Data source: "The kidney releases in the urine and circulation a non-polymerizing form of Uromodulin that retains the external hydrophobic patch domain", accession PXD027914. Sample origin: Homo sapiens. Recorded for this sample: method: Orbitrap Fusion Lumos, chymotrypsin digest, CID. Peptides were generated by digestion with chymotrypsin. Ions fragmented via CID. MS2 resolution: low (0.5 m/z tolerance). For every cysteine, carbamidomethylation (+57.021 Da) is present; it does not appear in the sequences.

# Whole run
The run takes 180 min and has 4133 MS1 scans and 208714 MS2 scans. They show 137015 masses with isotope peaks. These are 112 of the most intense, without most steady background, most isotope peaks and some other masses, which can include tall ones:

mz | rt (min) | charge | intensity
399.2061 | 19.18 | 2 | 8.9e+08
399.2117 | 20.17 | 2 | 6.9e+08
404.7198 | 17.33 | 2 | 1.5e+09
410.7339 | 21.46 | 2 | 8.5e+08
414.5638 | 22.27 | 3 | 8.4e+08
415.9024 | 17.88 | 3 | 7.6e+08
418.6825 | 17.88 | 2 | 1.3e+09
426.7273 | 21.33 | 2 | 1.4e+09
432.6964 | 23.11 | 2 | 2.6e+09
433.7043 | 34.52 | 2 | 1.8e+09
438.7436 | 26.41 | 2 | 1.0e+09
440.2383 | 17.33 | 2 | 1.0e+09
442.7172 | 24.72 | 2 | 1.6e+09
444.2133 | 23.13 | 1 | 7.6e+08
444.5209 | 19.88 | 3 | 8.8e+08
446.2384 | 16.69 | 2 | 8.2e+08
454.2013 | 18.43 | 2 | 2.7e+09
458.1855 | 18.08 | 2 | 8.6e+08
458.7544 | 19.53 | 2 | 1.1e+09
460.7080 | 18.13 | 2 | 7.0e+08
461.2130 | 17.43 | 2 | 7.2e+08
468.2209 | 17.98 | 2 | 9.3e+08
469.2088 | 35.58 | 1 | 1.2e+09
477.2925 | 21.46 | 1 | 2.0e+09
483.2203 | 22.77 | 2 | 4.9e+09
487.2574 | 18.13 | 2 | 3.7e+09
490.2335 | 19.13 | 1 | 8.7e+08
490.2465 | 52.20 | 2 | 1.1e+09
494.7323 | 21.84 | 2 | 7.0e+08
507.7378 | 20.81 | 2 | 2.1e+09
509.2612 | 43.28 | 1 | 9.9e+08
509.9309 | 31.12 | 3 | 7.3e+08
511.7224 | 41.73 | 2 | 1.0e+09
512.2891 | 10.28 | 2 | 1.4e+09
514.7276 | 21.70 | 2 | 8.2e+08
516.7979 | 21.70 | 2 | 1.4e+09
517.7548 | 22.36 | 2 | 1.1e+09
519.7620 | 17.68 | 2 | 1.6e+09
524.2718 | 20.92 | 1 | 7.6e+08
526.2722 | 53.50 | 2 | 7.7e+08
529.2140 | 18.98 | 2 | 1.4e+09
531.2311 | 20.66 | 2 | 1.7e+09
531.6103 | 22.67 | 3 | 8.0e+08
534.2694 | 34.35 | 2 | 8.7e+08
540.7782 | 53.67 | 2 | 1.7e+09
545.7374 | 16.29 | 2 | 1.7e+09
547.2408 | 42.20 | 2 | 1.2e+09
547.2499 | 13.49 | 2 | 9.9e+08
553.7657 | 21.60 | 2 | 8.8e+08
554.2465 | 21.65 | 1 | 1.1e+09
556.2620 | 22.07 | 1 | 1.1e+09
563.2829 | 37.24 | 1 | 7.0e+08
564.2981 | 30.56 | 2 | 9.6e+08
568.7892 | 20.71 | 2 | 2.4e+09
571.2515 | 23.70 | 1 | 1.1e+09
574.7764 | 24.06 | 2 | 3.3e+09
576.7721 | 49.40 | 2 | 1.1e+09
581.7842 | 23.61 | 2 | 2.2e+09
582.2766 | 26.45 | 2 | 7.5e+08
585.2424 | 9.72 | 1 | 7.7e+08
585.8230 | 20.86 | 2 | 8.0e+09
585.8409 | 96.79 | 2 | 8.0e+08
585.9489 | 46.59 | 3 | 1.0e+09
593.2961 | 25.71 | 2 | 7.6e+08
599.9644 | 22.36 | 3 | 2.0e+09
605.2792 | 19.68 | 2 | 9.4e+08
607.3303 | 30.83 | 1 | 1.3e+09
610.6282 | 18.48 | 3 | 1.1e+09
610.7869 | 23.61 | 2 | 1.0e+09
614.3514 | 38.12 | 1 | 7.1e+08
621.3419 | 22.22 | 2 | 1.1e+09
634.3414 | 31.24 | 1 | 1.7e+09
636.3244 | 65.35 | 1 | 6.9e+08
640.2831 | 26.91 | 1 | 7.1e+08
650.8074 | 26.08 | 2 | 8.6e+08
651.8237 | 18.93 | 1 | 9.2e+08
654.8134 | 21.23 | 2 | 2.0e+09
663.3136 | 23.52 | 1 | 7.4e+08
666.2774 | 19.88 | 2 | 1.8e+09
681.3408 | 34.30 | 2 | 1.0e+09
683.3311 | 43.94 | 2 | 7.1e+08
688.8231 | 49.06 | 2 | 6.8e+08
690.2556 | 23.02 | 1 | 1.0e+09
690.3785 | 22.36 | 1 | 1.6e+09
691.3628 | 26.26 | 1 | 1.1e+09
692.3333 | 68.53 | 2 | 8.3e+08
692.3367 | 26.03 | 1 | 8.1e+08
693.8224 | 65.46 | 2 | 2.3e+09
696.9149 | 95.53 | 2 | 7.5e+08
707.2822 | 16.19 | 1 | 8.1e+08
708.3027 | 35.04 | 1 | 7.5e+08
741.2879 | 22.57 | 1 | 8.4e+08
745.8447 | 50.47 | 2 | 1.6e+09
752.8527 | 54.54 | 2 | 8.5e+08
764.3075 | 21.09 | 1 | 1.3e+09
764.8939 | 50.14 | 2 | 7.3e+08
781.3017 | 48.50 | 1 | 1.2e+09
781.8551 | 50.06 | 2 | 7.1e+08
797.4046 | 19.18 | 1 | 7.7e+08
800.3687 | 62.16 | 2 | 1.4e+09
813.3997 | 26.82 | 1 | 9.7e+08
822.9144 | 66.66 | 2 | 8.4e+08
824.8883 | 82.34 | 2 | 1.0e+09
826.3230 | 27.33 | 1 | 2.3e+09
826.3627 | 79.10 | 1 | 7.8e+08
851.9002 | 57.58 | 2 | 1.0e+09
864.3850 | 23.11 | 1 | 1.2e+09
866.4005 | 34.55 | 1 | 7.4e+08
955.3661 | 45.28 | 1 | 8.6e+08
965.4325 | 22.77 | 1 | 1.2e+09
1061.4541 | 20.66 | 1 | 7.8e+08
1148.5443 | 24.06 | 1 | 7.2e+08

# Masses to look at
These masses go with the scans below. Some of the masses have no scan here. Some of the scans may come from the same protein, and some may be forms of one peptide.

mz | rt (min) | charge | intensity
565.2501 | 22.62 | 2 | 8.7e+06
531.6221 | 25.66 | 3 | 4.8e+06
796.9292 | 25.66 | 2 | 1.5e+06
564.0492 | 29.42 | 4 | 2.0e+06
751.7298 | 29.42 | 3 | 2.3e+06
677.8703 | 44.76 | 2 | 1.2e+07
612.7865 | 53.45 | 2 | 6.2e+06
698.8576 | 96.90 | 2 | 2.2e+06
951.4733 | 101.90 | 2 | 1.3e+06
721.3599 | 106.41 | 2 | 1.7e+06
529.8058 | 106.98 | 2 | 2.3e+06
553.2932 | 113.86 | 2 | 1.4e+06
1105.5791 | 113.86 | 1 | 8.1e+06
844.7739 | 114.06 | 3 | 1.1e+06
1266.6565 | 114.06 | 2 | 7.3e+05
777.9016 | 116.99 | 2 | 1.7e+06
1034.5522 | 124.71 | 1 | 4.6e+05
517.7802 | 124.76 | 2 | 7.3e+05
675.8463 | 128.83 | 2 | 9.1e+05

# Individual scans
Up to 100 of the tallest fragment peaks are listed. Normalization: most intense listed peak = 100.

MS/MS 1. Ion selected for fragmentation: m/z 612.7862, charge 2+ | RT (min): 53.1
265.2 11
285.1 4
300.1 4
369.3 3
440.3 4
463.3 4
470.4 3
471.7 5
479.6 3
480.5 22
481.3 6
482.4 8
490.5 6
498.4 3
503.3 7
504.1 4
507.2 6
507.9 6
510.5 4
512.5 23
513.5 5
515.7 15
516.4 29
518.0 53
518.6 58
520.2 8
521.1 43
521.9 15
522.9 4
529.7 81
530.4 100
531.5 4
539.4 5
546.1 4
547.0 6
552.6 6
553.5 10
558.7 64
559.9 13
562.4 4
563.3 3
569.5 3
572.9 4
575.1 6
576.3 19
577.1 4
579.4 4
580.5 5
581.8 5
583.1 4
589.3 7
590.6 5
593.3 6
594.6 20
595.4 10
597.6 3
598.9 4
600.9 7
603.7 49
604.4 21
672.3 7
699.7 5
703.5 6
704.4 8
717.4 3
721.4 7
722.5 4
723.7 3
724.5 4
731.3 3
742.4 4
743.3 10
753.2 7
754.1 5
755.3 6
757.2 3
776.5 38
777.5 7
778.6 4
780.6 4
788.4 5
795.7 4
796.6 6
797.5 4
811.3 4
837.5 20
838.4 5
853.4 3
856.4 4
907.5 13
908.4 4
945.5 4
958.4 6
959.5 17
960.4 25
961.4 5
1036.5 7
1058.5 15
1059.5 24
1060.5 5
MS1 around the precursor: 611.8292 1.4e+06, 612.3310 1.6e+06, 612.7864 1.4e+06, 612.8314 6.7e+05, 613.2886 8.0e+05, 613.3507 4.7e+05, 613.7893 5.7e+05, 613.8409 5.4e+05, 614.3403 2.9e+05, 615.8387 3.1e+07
Peptide call: TSEWQRGDVF, probability 0.99
Matched peaks: 265.2: y2 | 593.3: y5 | 721.4: y6 | 907.5: y7 | 1036.5: y8 | 518.6: y8²⁺ | 788.4: b6 | 960.4: b8 | 1059.5: b9 | 530.4: b9²⁺ | 576.3: y5-NH3 | 553.5: y9-H2O²⁺ | 300.1: b3-H2O | 603.7: precursor-H2O²⁺ | 577.1: y5-NH3+i | 722.5: y6+i | 908.4: y7+i | 961.4: b8+i | 1060.5: b9+i

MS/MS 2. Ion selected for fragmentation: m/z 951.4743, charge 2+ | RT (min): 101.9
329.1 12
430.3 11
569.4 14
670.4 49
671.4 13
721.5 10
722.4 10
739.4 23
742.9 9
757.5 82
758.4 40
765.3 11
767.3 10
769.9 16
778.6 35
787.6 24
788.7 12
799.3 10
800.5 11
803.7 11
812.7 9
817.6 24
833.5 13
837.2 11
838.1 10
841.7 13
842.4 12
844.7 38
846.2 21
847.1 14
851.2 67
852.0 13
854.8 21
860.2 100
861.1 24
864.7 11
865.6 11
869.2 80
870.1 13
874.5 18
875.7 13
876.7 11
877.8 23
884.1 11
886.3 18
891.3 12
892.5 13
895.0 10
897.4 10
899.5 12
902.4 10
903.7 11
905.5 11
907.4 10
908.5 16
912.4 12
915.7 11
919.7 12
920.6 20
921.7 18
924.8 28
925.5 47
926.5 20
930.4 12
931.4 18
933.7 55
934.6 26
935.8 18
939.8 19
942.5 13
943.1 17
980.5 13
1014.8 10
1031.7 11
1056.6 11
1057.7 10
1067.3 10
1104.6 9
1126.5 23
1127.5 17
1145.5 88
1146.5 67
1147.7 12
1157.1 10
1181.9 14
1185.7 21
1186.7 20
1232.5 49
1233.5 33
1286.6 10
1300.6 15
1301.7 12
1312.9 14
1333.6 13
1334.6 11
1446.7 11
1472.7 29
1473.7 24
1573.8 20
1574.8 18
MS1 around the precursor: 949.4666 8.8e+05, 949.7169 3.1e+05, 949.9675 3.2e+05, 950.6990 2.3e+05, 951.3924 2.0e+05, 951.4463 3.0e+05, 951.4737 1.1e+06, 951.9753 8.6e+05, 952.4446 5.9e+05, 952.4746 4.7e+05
Peptide call: TVDLKTSLPTEDTATYF, probability 0.99
Matched peaks: 329.1: y2 | 430.3: y3 | 846.2: y7 | 851.2: y15²⁺ | 1056.6: b10 | 1185.7: b11 | 1300.6: b12 | 1472.7: b14 | 1573.8: b15 | 869.2: b16²⁺ | 942.5: precursor-H2O²⁺ | 847.1: y7+i | 1301.7: b12+i | 1574.8: b15+i

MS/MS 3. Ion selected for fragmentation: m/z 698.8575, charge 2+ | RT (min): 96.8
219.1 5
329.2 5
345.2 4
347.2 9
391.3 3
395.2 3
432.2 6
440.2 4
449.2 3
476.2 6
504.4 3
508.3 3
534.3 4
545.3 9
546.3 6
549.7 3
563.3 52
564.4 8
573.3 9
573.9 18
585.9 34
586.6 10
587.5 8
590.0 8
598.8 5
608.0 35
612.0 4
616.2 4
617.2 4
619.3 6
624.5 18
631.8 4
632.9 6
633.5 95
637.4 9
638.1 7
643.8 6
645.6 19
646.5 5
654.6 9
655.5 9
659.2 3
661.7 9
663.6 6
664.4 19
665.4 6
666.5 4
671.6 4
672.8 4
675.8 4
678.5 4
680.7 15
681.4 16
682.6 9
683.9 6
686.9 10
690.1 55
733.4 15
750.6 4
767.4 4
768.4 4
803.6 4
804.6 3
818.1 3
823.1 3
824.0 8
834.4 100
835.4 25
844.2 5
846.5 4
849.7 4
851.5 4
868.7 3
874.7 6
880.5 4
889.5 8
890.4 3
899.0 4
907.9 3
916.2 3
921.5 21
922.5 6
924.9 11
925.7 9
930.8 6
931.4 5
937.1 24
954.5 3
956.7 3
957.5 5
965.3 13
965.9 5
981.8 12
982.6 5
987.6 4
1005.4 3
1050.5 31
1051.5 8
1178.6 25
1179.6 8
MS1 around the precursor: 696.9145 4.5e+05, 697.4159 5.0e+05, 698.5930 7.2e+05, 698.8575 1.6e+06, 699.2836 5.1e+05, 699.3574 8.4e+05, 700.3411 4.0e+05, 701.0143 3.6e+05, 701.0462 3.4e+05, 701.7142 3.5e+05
Peptide call: [Gln->pyro-Glu]-QAPDLRGISEQSL, probability 0.99
From: Alpha-2-antiplasmin (SERPINF2, P08697)
Matched peaks: 219.1: y2 | 347.2: y3 | 476.2: y4 | 563.3: y5 | 733.4: y7 | 889.5: y8 | 608.0: y11²⁺ | 395.2: b4 | 508.3: b5 | 664.4: b6 | 834.4: b8 | 921.5: b9 | 1050.5: b10 | 1178.6: b11 | 590.0: b11²⁺ | 633.5: b12²⁺ | 329.2: y3-H2O | 545.3: y5-H2O | 690.1: precursor-H2O²⁺ | 564.4: y5+i | 665.4: b6+i | 835.4: b8+i | 890.4: y8+i | 922.5: b9+i | 1051.5: b10+i | 1179.6: b11+i

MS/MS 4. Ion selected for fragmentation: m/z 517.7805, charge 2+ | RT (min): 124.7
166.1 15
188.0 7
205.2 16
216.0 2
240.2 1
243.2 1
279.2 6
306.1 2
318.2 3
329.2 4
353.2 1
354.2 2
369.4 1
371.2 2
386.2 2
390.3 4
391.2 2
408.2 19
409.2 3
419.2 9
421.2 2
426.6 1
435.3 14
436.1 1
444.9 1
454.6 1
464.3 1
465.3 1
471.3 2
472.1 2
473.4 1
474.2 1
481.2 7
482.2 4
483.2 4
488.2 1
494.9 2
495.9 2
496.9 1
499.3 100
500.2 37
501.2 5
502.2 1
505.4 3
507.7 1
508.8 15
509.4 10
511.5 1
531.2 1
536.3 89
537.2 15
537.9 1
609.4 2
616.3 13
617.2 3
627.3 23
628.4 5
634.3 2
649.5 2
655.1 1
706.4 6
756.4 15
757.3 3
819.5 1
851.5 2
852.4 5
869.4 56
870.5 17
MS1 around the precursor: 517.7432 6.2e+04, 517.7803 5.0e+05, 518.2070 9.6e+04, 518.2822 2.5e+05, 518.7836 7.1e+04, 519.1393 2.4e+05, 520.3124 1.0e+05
Peptide call: SQLGLQELF, probability 0.99
From: Alpha-2-antiplasmin (SERPINF2, P08697)
Matched peaks: 166.1: y1 | 279.2: y2 | 408.2: y3 | 536.3: y4 | 706.4: y6 | 329.2: b3 | 499.3: b5 | 627.3: b6 | 756.4: b7 | 869.4: b8 | 390.3: y3-H2O | 481.2: b5-H2O | 851.5: b8-H2O | 852.4: b8-NH3 | 188.0: a2 | 508.8: precursor-H2O²⁺ | 409.2: y3+i | 500.2: b5+i | 537.2: y4+i | 628.4: b6+i | 757.3: b7+i | 870.5: b8+i

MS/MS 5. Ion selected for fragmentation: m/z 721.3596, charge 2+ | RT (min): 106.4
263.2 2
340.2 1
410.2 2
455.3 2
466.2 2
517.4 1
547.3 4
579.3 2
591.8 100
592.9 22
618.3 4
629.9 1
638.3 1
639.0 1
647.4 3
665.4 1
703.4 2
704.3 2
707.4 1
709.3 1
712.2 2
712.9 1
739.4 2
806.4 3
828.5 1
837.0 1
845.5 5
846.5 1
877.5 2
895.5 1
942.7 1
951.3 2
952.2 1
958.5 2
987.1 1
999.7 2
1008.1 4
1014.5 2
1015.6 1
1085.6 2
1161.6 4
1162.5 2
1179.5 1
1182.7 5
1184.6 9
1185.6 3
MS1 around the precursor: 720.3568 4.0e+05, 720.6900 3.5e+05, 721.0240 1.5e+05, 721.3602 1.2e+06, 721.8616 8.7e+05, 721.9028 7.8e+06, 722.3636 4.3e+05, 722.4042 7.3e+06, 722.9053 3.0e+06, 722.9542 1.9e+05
Peptide call: EQPEIQVAHFPF, probability 0.99
From: Alpha-2-antiplasmin (SERPINF2, P08697)
Matched peaks: 263.2: y2 | 410.2: y3 | 547.3: y4 | 618.3: y5 | 845.5: y7 | 1184.6: y10 | 579.3: b5-H2O | 806.4: b7-H2O | 877.5: b8-H2O | 1161.6: b10-H2O | 846.5: y7+i | 1185.6: y10+i

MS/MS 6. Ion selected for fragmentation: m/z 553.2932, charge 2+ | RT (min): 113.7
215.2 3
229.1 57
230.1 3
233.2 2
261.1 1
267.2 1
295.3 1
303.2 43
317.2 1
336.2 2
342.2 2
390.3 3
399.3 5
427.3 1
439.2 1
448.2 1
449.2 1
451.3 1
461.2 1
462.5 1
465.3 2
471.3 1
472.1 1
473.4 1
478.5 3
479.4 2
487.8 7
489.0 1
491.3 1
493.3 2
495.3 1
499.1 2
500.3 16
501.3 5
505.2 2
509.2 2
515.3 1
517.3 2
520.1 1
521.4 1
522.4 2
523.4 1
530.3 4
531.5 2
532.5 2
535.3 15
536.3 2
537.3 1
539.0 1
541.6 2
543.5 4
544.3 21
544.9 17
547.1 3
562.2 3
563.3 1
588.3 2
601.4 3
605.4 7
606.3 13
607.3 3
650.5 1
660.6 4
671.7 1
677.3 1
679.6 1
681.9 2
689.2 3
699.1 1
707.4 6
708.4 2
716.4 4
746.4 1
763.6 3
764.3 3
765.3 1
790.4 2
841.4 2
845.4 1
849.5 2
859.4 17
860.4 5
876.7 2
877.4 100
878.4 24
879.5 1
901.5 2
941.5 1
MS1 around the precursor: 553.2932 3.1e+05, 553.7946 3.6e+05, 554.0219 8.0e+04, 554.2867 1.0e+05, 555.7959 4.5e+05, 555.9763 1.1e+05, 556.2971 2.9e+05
Peptide call: IFEDTTGLPL, probability 0.99
From: Alpha-2-antiplasmin (SERPINF2, P08697)
Matched peaks: 229.1: y2 | 399.3: y4 | 500.3: y5 | 601.4: y6 | 716.4: y7 | 390.3: b3 | 505.2: b4 | 606.3: b5 | 707.4: b6 | 764.3: b7 | 877.4: b8 | 859.4: b8-H2O | 544.3: precursor-H2O²⁺ | 501.3: y5+i | 607.3: b5+i | 708.4: b6+i | 765.3: b7+i | 860.4: b8-H2O+i | 878.4: b8+i

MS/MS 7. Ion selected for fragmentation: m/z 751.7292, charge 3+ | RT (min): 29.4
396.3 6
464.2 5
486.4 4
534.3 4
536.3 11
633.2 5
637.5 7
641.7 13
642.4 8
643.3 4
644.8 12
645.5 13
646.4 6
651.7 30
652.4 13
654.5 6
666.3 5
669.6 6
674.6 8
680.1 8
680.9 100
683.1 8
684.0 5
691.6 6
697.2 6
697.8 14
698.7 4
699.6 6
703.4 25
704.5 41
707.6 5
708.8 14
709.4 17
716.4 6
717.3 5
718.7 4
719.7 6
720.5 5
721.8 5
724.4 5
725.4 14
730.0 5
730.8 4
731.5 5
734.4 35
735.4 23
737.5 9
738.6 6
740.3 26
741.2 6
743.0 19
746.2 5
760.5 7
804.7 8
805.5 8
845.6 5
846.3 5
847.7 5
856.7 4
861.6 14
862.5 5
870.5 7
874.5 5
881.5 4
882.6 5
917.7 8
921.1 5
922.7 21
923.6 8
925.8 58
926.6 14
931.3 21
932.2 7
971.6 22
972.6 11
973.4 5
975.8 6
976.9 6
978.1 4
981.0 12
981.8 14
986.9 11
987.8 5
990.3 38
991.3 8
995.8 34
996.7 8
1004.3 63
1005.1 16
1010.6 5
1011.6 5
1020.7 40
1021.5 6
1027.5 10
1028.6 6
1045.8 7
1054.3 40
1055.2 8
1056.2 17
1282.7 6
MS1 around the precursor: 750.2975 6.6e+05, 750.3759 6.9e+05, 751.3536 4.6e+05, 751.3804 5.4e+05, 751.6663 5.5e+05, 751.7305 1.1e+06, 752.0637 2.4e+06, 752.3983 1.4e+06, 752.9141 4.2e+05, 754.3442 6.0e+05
Peptide call: FVGSVRNPNPSAPRELKEQQ, probability 0.99
From: Alpha-2-antiplasmin (SERPINF2, P08697)
Matched peaks: 645.5: y5 | 1027.5: y8 | 1282.7: y11 | 641.7: y11²⁺ | 882.6: y15²⁺ | 1004.3: y18²⁺ | 760.5: b7 | 971.6: b9 | 740.3: b14²⁺ | 861.6: b16²⁺ | 925.8: b17²⁺ | 990.3: b18²⁺ | 1054.3: b19²⁺ | 804.7: y14²⁺ or b15²⁺ | 972.6: b9+i | 1028.6: y8+i

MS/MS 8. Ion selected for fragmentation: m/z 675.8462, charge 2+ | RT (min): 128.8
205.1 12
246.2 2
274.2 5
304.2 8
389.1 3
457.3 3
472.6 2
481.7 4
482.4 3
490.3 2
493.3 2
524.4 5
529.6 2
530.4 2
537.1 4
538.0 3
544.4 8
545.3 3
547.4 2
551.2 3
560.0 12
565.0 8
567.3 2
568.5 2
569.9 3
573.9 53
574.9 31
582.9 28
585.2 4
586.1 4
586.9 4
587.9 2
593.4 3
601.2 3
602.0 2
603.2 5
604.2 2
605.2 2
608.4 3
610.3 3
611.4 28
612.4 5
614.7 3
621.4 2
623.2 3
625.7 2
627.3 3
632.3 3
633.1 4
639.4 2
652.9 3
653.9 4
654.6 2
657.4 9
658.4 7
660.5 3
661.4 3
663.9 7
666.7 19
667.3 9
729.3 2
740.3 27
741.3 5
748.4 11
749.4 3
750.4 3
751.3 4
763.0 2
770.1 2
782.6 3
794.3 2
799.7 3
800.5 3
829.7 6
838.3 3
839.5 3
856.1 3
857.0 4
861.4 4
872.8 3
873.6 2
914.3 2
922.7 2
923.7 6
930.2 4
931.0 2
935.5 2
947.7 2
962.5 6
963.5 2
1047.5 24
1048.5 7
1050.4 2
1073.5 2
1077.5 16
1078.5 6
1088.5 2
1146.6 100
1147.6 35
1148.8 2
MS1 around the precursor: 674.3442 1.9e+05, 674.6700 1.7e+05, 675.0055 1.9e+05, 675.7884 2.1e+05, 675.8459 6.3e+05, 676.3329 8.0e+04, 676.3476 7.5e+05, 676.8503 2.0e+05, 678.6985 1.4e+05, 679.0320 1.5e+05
Peptide call: SWDTLHPPLVW, probability 0.99
From: Alpha-2-antiplasmin (SERPINF2, P08697)
Matched peaks: 205.1: y1 | 304.2: y2 | 611.4: y5 | 748.4: y6 | 861.4: y7 | 962.5: y8 | 1077.5: y9 | 274.2: b2 | 389.1: b3 | 603.2: b5 | 740.3: b6 | 1047.5: b9 | 1146.6: b10 | 573.9: b10²⁺ | 585.2: b5-H2O | 666.7: precursor-H2O²⁺ | 604.2: b5+i | 612.4: y5+i | 741.3: b6+i | 749.4: y6+i | 963.5: y8+i | 1048.5: b9+i | 1078.5: y9+i | 1147.6: b10+i

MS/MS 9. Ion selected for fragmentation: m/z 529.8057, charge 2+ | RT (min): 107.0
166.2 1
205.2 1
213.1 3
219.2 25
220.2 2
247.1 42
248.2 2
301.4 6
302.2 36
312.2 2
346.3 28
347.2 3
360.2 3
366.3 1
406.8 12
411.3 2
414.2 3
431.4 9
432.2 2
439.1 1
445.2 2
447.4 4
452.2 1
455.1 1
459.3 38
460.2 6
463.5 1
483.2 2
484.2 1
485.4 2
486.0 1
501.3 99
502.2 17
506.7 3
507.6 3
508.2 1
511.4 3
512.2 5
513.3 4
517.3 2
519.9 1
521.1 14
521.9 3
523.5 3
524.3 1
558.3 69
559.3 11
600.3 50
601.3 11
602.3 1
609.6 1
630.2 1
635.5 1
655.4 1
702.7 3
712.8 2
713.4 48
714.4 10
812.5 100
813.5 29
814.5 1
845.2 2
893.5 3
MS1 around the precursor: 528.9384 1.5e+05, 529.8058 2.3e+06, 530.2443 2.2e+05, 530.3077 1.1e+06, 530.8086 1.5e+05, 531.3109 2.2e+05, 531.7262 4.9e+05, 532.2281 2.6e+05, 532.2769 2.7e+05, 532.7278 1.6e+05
Peptide call: FVVLVPTHF, probability 0.99
From: Alpha-2-antiplasmin (SERPINF2, P08697)
Matched peaks: 501.3: y4 | 600.3: y5 | 713.4: y6 | 812.5: y7 | 406.8: y7²⁺ | 247.1: b2 | 346.3: b3 | 459.3: b4 | 558.3: b5 | 219.2: a2 | 431.4: a4 | 521.1: precursor-H2O²⁺ | 460.2: b4+i | 502.2: y4+i | 559.3: b5+i | 601.3: y5+i | 714.4: y6+i | 813.5: y7+i

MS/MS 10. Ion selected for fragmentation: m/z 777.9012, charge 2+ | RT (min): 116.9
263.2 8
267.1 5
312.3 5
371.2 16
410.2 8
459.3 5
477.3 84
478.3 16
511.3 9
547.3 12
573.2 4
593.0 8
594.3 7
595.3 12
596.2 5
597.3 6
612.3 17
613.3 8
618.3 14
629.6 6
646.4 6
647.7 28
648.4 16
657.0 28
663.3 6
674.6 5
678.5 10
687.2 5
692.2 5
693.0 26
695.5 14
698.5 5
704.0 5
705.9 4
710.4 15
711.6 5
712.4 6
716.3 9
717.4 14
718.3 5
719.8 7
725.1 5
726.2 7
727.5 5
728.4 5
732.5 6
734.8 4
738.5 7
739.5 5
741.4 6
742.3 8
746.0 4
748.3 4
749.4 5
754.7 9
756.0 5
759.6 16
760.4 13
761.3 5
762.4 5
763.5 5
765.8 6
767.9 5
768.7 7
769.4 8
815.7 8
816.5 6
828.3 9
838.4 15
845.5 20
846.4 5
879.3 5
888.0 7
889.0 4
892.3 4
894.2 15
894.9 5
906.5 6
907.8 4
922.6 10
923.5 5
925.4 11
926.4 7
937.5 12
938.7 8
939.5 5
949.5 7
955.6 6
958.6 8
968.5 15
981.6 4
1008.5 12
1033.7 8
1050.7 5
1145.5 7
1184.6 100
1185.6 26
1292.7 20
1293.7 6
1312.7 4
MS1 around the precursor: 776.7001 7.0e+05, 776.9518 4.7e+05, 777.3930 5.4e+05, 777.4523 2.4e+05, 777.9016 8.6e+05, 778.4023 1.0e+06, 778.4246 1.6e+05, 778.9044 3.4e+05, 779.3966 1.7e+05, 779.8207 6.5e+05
Relative to scan 5, the neutral mass is about 113.08 Da heavier. Shared peaks include that scan's y2, y3, y4, y5, y7 and y10.
Peptide call: LEQPEIQVAHFPF, probability 0.99
From: Alpha-2-antiplasmin (SERPINF2, P08697)
Matched peaks: 263.2: y2 | 410.2: y3 | 547.3: y4 | 618.3: y5 | 717.4: y6 | 845.5: y7 | 958.6: y8 | 1184.6: y10 | 1312.7: y11 | 657.0: y11²⁺ | 371.2: b3 | 597.3: b5 | 710.4: b6 | 838.4: b7 | 937.5: b8 | 1008.5: b9 | 1145.5: b10 | 1292.7: b11 | 695.5: b12²⁺ | 828.3: y7-NH3 | 711.6: b6+i | 718.3: y6+i | 846.4: y7+i | 1185.6: y10+i | 1293.7: b11+i

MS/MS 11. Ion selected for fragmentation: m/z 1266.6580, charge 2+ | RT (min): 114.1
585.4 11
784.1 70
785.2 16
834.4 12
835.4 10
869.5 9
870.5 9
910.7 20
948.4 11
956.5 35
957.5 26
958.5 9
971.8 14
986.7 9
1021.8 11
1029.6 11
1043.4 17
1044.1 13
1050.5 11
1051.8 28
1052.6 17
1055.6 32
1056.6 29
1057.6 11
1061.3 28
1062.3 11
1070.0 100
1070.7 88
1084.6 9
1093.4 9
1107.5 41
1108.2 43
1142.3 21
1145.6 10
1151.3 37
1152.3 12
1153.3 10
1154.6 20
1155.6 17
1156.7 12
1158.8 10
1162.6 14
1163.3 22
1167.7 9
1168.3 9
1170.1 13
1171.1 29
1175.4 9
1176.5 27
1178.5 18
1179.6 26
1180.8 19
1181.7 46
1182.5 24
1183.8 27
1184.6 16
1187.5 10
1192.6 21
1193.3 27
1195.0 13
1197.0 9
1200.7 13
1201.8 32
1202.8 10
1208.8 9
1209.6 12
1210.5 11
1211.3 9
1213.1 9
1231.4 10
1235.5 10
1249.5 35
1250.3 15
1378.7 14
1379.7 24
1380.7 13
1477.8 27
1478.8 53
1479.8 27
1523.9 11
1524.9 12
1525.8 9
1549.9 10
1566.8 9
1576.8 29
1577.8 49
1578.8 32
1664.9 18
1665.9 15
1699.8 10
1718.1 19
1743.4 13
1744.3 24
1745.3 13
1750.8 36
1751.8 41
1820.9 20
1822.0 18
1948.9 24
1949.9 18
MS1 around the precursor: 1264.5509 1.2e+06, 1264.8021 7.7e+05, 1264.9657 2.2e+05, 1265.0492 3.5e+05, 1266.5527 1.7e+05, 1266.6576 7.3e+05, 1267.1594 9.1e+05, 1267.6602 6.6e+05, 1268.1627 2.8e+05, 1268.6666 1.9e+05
Compared with scan 3, the neutral mass is about 1135.60 Da heavier. The peaks in common include scan 3's b8, b10 and b11.
Peptide call: [Gln->pyro-Glu]-QAPDLRGISEQSLVVSGVQHQSTL, probability 0.99
From: Alpha-2-antiplasmin (SERPINF2, P08697)
Matched peaks: 585.4: y5 | 869.5: y8 | 956.5: y9 | 1055.6: y10 | 1154.6: y11 | 1070.0: y20²⁺ | 834.4: b8 | 1050.5: b10 | 1178.5: b11 | 1378.7: b13 | 1477.8: b14 | 1576.8: b15 | 957.5: y9+i | 1155.6: y11+i

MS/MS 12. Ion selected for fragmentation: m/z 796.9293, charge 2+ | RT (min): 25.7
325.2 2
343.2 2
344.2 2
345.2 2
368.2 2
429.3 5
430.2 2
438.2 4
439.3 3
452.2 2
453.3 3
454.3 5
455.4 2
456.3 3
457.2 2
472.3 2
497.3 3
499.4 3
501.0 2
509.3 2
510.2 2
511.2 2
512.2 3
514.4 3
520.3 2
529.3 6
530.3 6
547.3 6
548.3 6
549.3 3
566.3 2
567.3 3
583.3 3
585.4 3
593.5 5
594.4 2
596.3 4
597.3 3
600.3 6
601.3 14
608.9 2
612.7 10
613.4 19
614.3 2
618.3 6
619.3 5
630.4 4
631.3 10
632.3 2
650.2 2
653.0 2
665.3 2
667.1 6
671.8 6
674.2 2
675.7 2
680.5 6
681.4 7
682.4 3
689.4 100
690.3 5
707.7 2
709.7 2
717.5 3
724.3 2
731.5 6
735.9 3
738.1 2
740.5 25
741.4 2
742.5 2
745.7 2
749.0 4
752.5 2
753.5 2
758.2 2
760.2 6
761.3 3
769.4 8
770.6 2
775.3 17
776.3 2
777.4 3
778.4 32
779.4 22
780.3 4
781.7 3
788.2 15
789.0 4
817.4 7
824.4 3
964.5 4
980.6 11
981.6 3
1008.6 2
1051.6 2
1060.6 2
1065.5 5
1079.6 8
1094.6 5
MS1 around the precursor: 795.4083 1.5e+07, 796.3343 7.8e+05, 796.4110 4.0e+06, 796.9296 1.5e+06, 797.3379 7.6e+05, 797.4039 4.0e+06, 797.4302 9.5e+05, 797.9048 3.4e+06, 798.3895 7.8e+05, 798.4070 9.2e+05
Peptide call: VGSVRNPNPSAPREL, probability 0.99
From: Alpha-2-antiplasmin (SERPINF2, P08697)
Matched peaks: 514.4: y4 | 769.4: y7 | 980.6: y9 | 1094.6: y10 | 499.4: b5 | 613.4: b6 | 824.4: b8 | 1079.6: b11 | 596.3: b6-NH3 | 788.2: precursor-H2O²⁺ | 614.3: b6+i | 981.6: y9+i

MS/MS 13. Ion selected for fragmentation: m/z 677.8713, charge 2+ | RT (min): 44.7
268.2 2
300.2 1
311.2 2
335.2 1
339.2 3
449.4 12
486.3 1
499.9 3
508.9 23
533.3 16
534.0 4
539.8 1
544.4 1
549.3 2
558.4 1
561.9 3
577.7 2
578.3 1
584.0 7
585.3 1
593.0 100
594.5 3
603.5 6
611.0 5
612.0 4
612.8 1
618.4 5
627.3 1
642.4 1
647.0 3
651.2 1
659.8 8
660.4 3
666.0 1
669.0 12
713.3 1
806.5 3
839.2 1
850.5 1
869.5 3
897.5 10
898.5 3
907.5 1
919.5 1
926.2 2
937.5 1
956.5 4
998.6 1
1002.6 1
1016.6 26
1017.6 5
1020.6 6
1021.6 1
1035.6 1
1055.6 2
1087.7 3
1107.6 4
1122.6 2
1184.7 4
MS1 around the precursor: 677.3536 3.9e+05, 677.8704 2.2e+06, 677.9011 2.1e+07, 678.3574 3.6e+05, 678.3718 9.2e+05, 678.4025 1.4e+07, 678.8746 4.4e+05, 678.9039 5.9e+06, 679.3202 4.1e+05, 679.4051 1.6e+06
Peptide call: SLVVSGVQHQSTL, probability 0.99
From: Alpha-2-antiplasmin (SERPINF2, P08697)
Matched peaks: 869.5: y8 | 956.5: y9 | 1122.6: b11 | 669.0: precursor-H2O²⁺

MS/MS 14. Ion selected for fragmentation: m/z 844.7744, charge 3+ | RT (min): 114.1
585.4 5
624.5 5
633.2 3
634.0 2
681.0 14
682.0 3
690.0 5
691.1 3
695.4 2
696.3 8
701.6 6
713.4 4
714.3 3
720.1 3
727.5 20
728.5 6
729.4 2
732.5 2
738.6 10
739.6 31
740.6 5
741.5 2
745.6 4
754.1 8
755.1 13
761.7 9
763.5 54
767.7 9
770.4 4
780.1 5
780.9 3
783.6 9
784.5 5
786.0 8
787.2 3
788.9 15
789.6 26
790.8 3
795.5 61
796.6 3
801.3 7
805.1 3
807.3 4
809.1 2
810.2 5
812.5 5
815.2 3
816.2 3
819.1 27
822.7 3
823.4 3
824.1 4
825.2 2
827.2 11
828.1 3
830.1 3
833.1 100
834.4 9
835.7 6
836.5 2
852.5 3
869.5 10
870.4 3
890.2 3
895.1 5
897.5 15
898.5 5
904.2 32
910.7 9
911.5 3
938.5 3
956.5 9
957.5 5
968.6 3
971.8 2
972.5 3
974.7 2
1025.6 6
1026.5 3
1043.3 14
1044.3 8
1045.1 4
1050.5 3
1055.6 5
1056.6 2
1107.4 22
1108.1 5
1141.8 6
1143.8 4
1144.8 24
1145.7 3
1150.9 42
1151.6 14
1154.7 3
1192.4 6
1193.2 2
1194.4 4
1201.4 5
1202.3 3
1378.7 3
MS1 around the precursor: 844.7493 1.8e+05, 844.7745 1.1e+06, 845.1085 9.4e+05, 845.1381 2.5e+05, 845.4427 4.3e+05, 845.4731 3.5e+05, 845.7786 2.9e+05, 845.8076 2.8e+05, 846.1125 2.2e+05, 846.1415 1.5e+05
The same neutral mass as scan 11, at another charge and at about the same time. The peaks in common include scan 11's b8, b10, b13, y5, y8, y9, y10 and y11.
Peptide call: [Gln->pyro-Glu]-QAPDLRGISEQSLVVSGVQHQSTL, probability 0.99
From: Alpha-2-antiplasmin (SERPINF2, P08697)
Matched peaks: 585.4: y5 | 713.4: y6 | 812.5: y7 | 869.5: y8 | 956.5: y9 | 1055.6: y10 | 1154.7: y11 | 834.4: b8 | 1050.5: b10 | 1378.7: b13 | 739.6: b14²⁺ | 788.9: b15²⁺ | 910.7: b18²⁺ | 1043.3: b20²⁺ | 1107.4: b21²⁺ | 738.6: b21³⁺ | 1150.9: b22²⁺ | 767.7: b22³⁺ | 897.5: y17-H2O²⁺ | 681.0: b13-H2O²⁺ | 714.3: y6+i | 870.4: y8+i | 957.5: y9+i | 1056.6: y10+i

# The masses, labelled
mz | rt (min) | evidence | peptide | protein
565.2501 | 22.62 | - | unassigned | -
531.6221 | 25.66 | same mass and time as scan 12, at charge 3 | VGSVRNPNPSAPREL | SERPINF2
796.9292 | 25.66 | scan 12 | VGSVRNPNPSAPREL | SERPINF2
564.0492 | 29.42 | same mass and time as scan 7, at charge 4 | FVGSVRNPNPSAPRELKEQQ | SERPINF2
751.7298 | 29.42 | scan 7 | FVGSVRNPNPSAPRELKEQQ | SERPINF2
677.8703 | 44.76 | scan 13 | SLVVSGVQHQSTL | SERPINF2
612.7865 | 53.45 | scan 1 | TSEWQRGDVF | -
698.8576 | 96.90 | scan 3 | [Gln->pyro-Glu]-QAPDLRGISEQSL | SERPINF2
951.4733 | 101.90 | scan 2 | TVDLKTSLPTEDTATYF | -
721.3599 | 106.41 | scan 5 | EQPEIQVAHFPF | SERPINF2
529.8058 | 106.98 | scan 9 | FVVLVPTHF | SERPINF2
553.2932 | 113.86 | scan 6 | IFEDTTGLPL | SERPINF2
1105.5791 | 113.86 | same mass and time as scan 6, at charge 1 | IFEDTTGLPL | SERPINF2
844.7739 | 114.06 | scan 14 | [Gln->pyro-Glu]-QAPDLRGISEQSLVVSGVQHQSTL | SERPINF2
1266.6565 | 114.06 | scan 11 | [Gln->pyro-Glu]-QAPDLRGISEQSLVVSGVQHQSTL | SERPINF2
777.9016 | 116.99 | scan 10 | LEQPEIQVAHFPF | SERPINF2
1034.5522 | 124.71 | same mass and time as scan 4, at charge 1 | SQLGLQELF | SERPINF2
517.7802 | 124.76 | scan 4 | SQLGLQELF | SERPINF2
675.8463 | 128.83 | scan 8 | SWDTLHPPLVW | SERPINF2

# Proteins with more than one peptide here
- Scans 3, 4, 5, 6, 7, 8, 9, 10, 11, 12, 13 and 14: 11 peptides of Alpha-2-antiplasmin (SERPINF2, P08697). These scans cover residues 280-292, 298-306, 318-328, 352-384 and 419-448 of its 491 residues.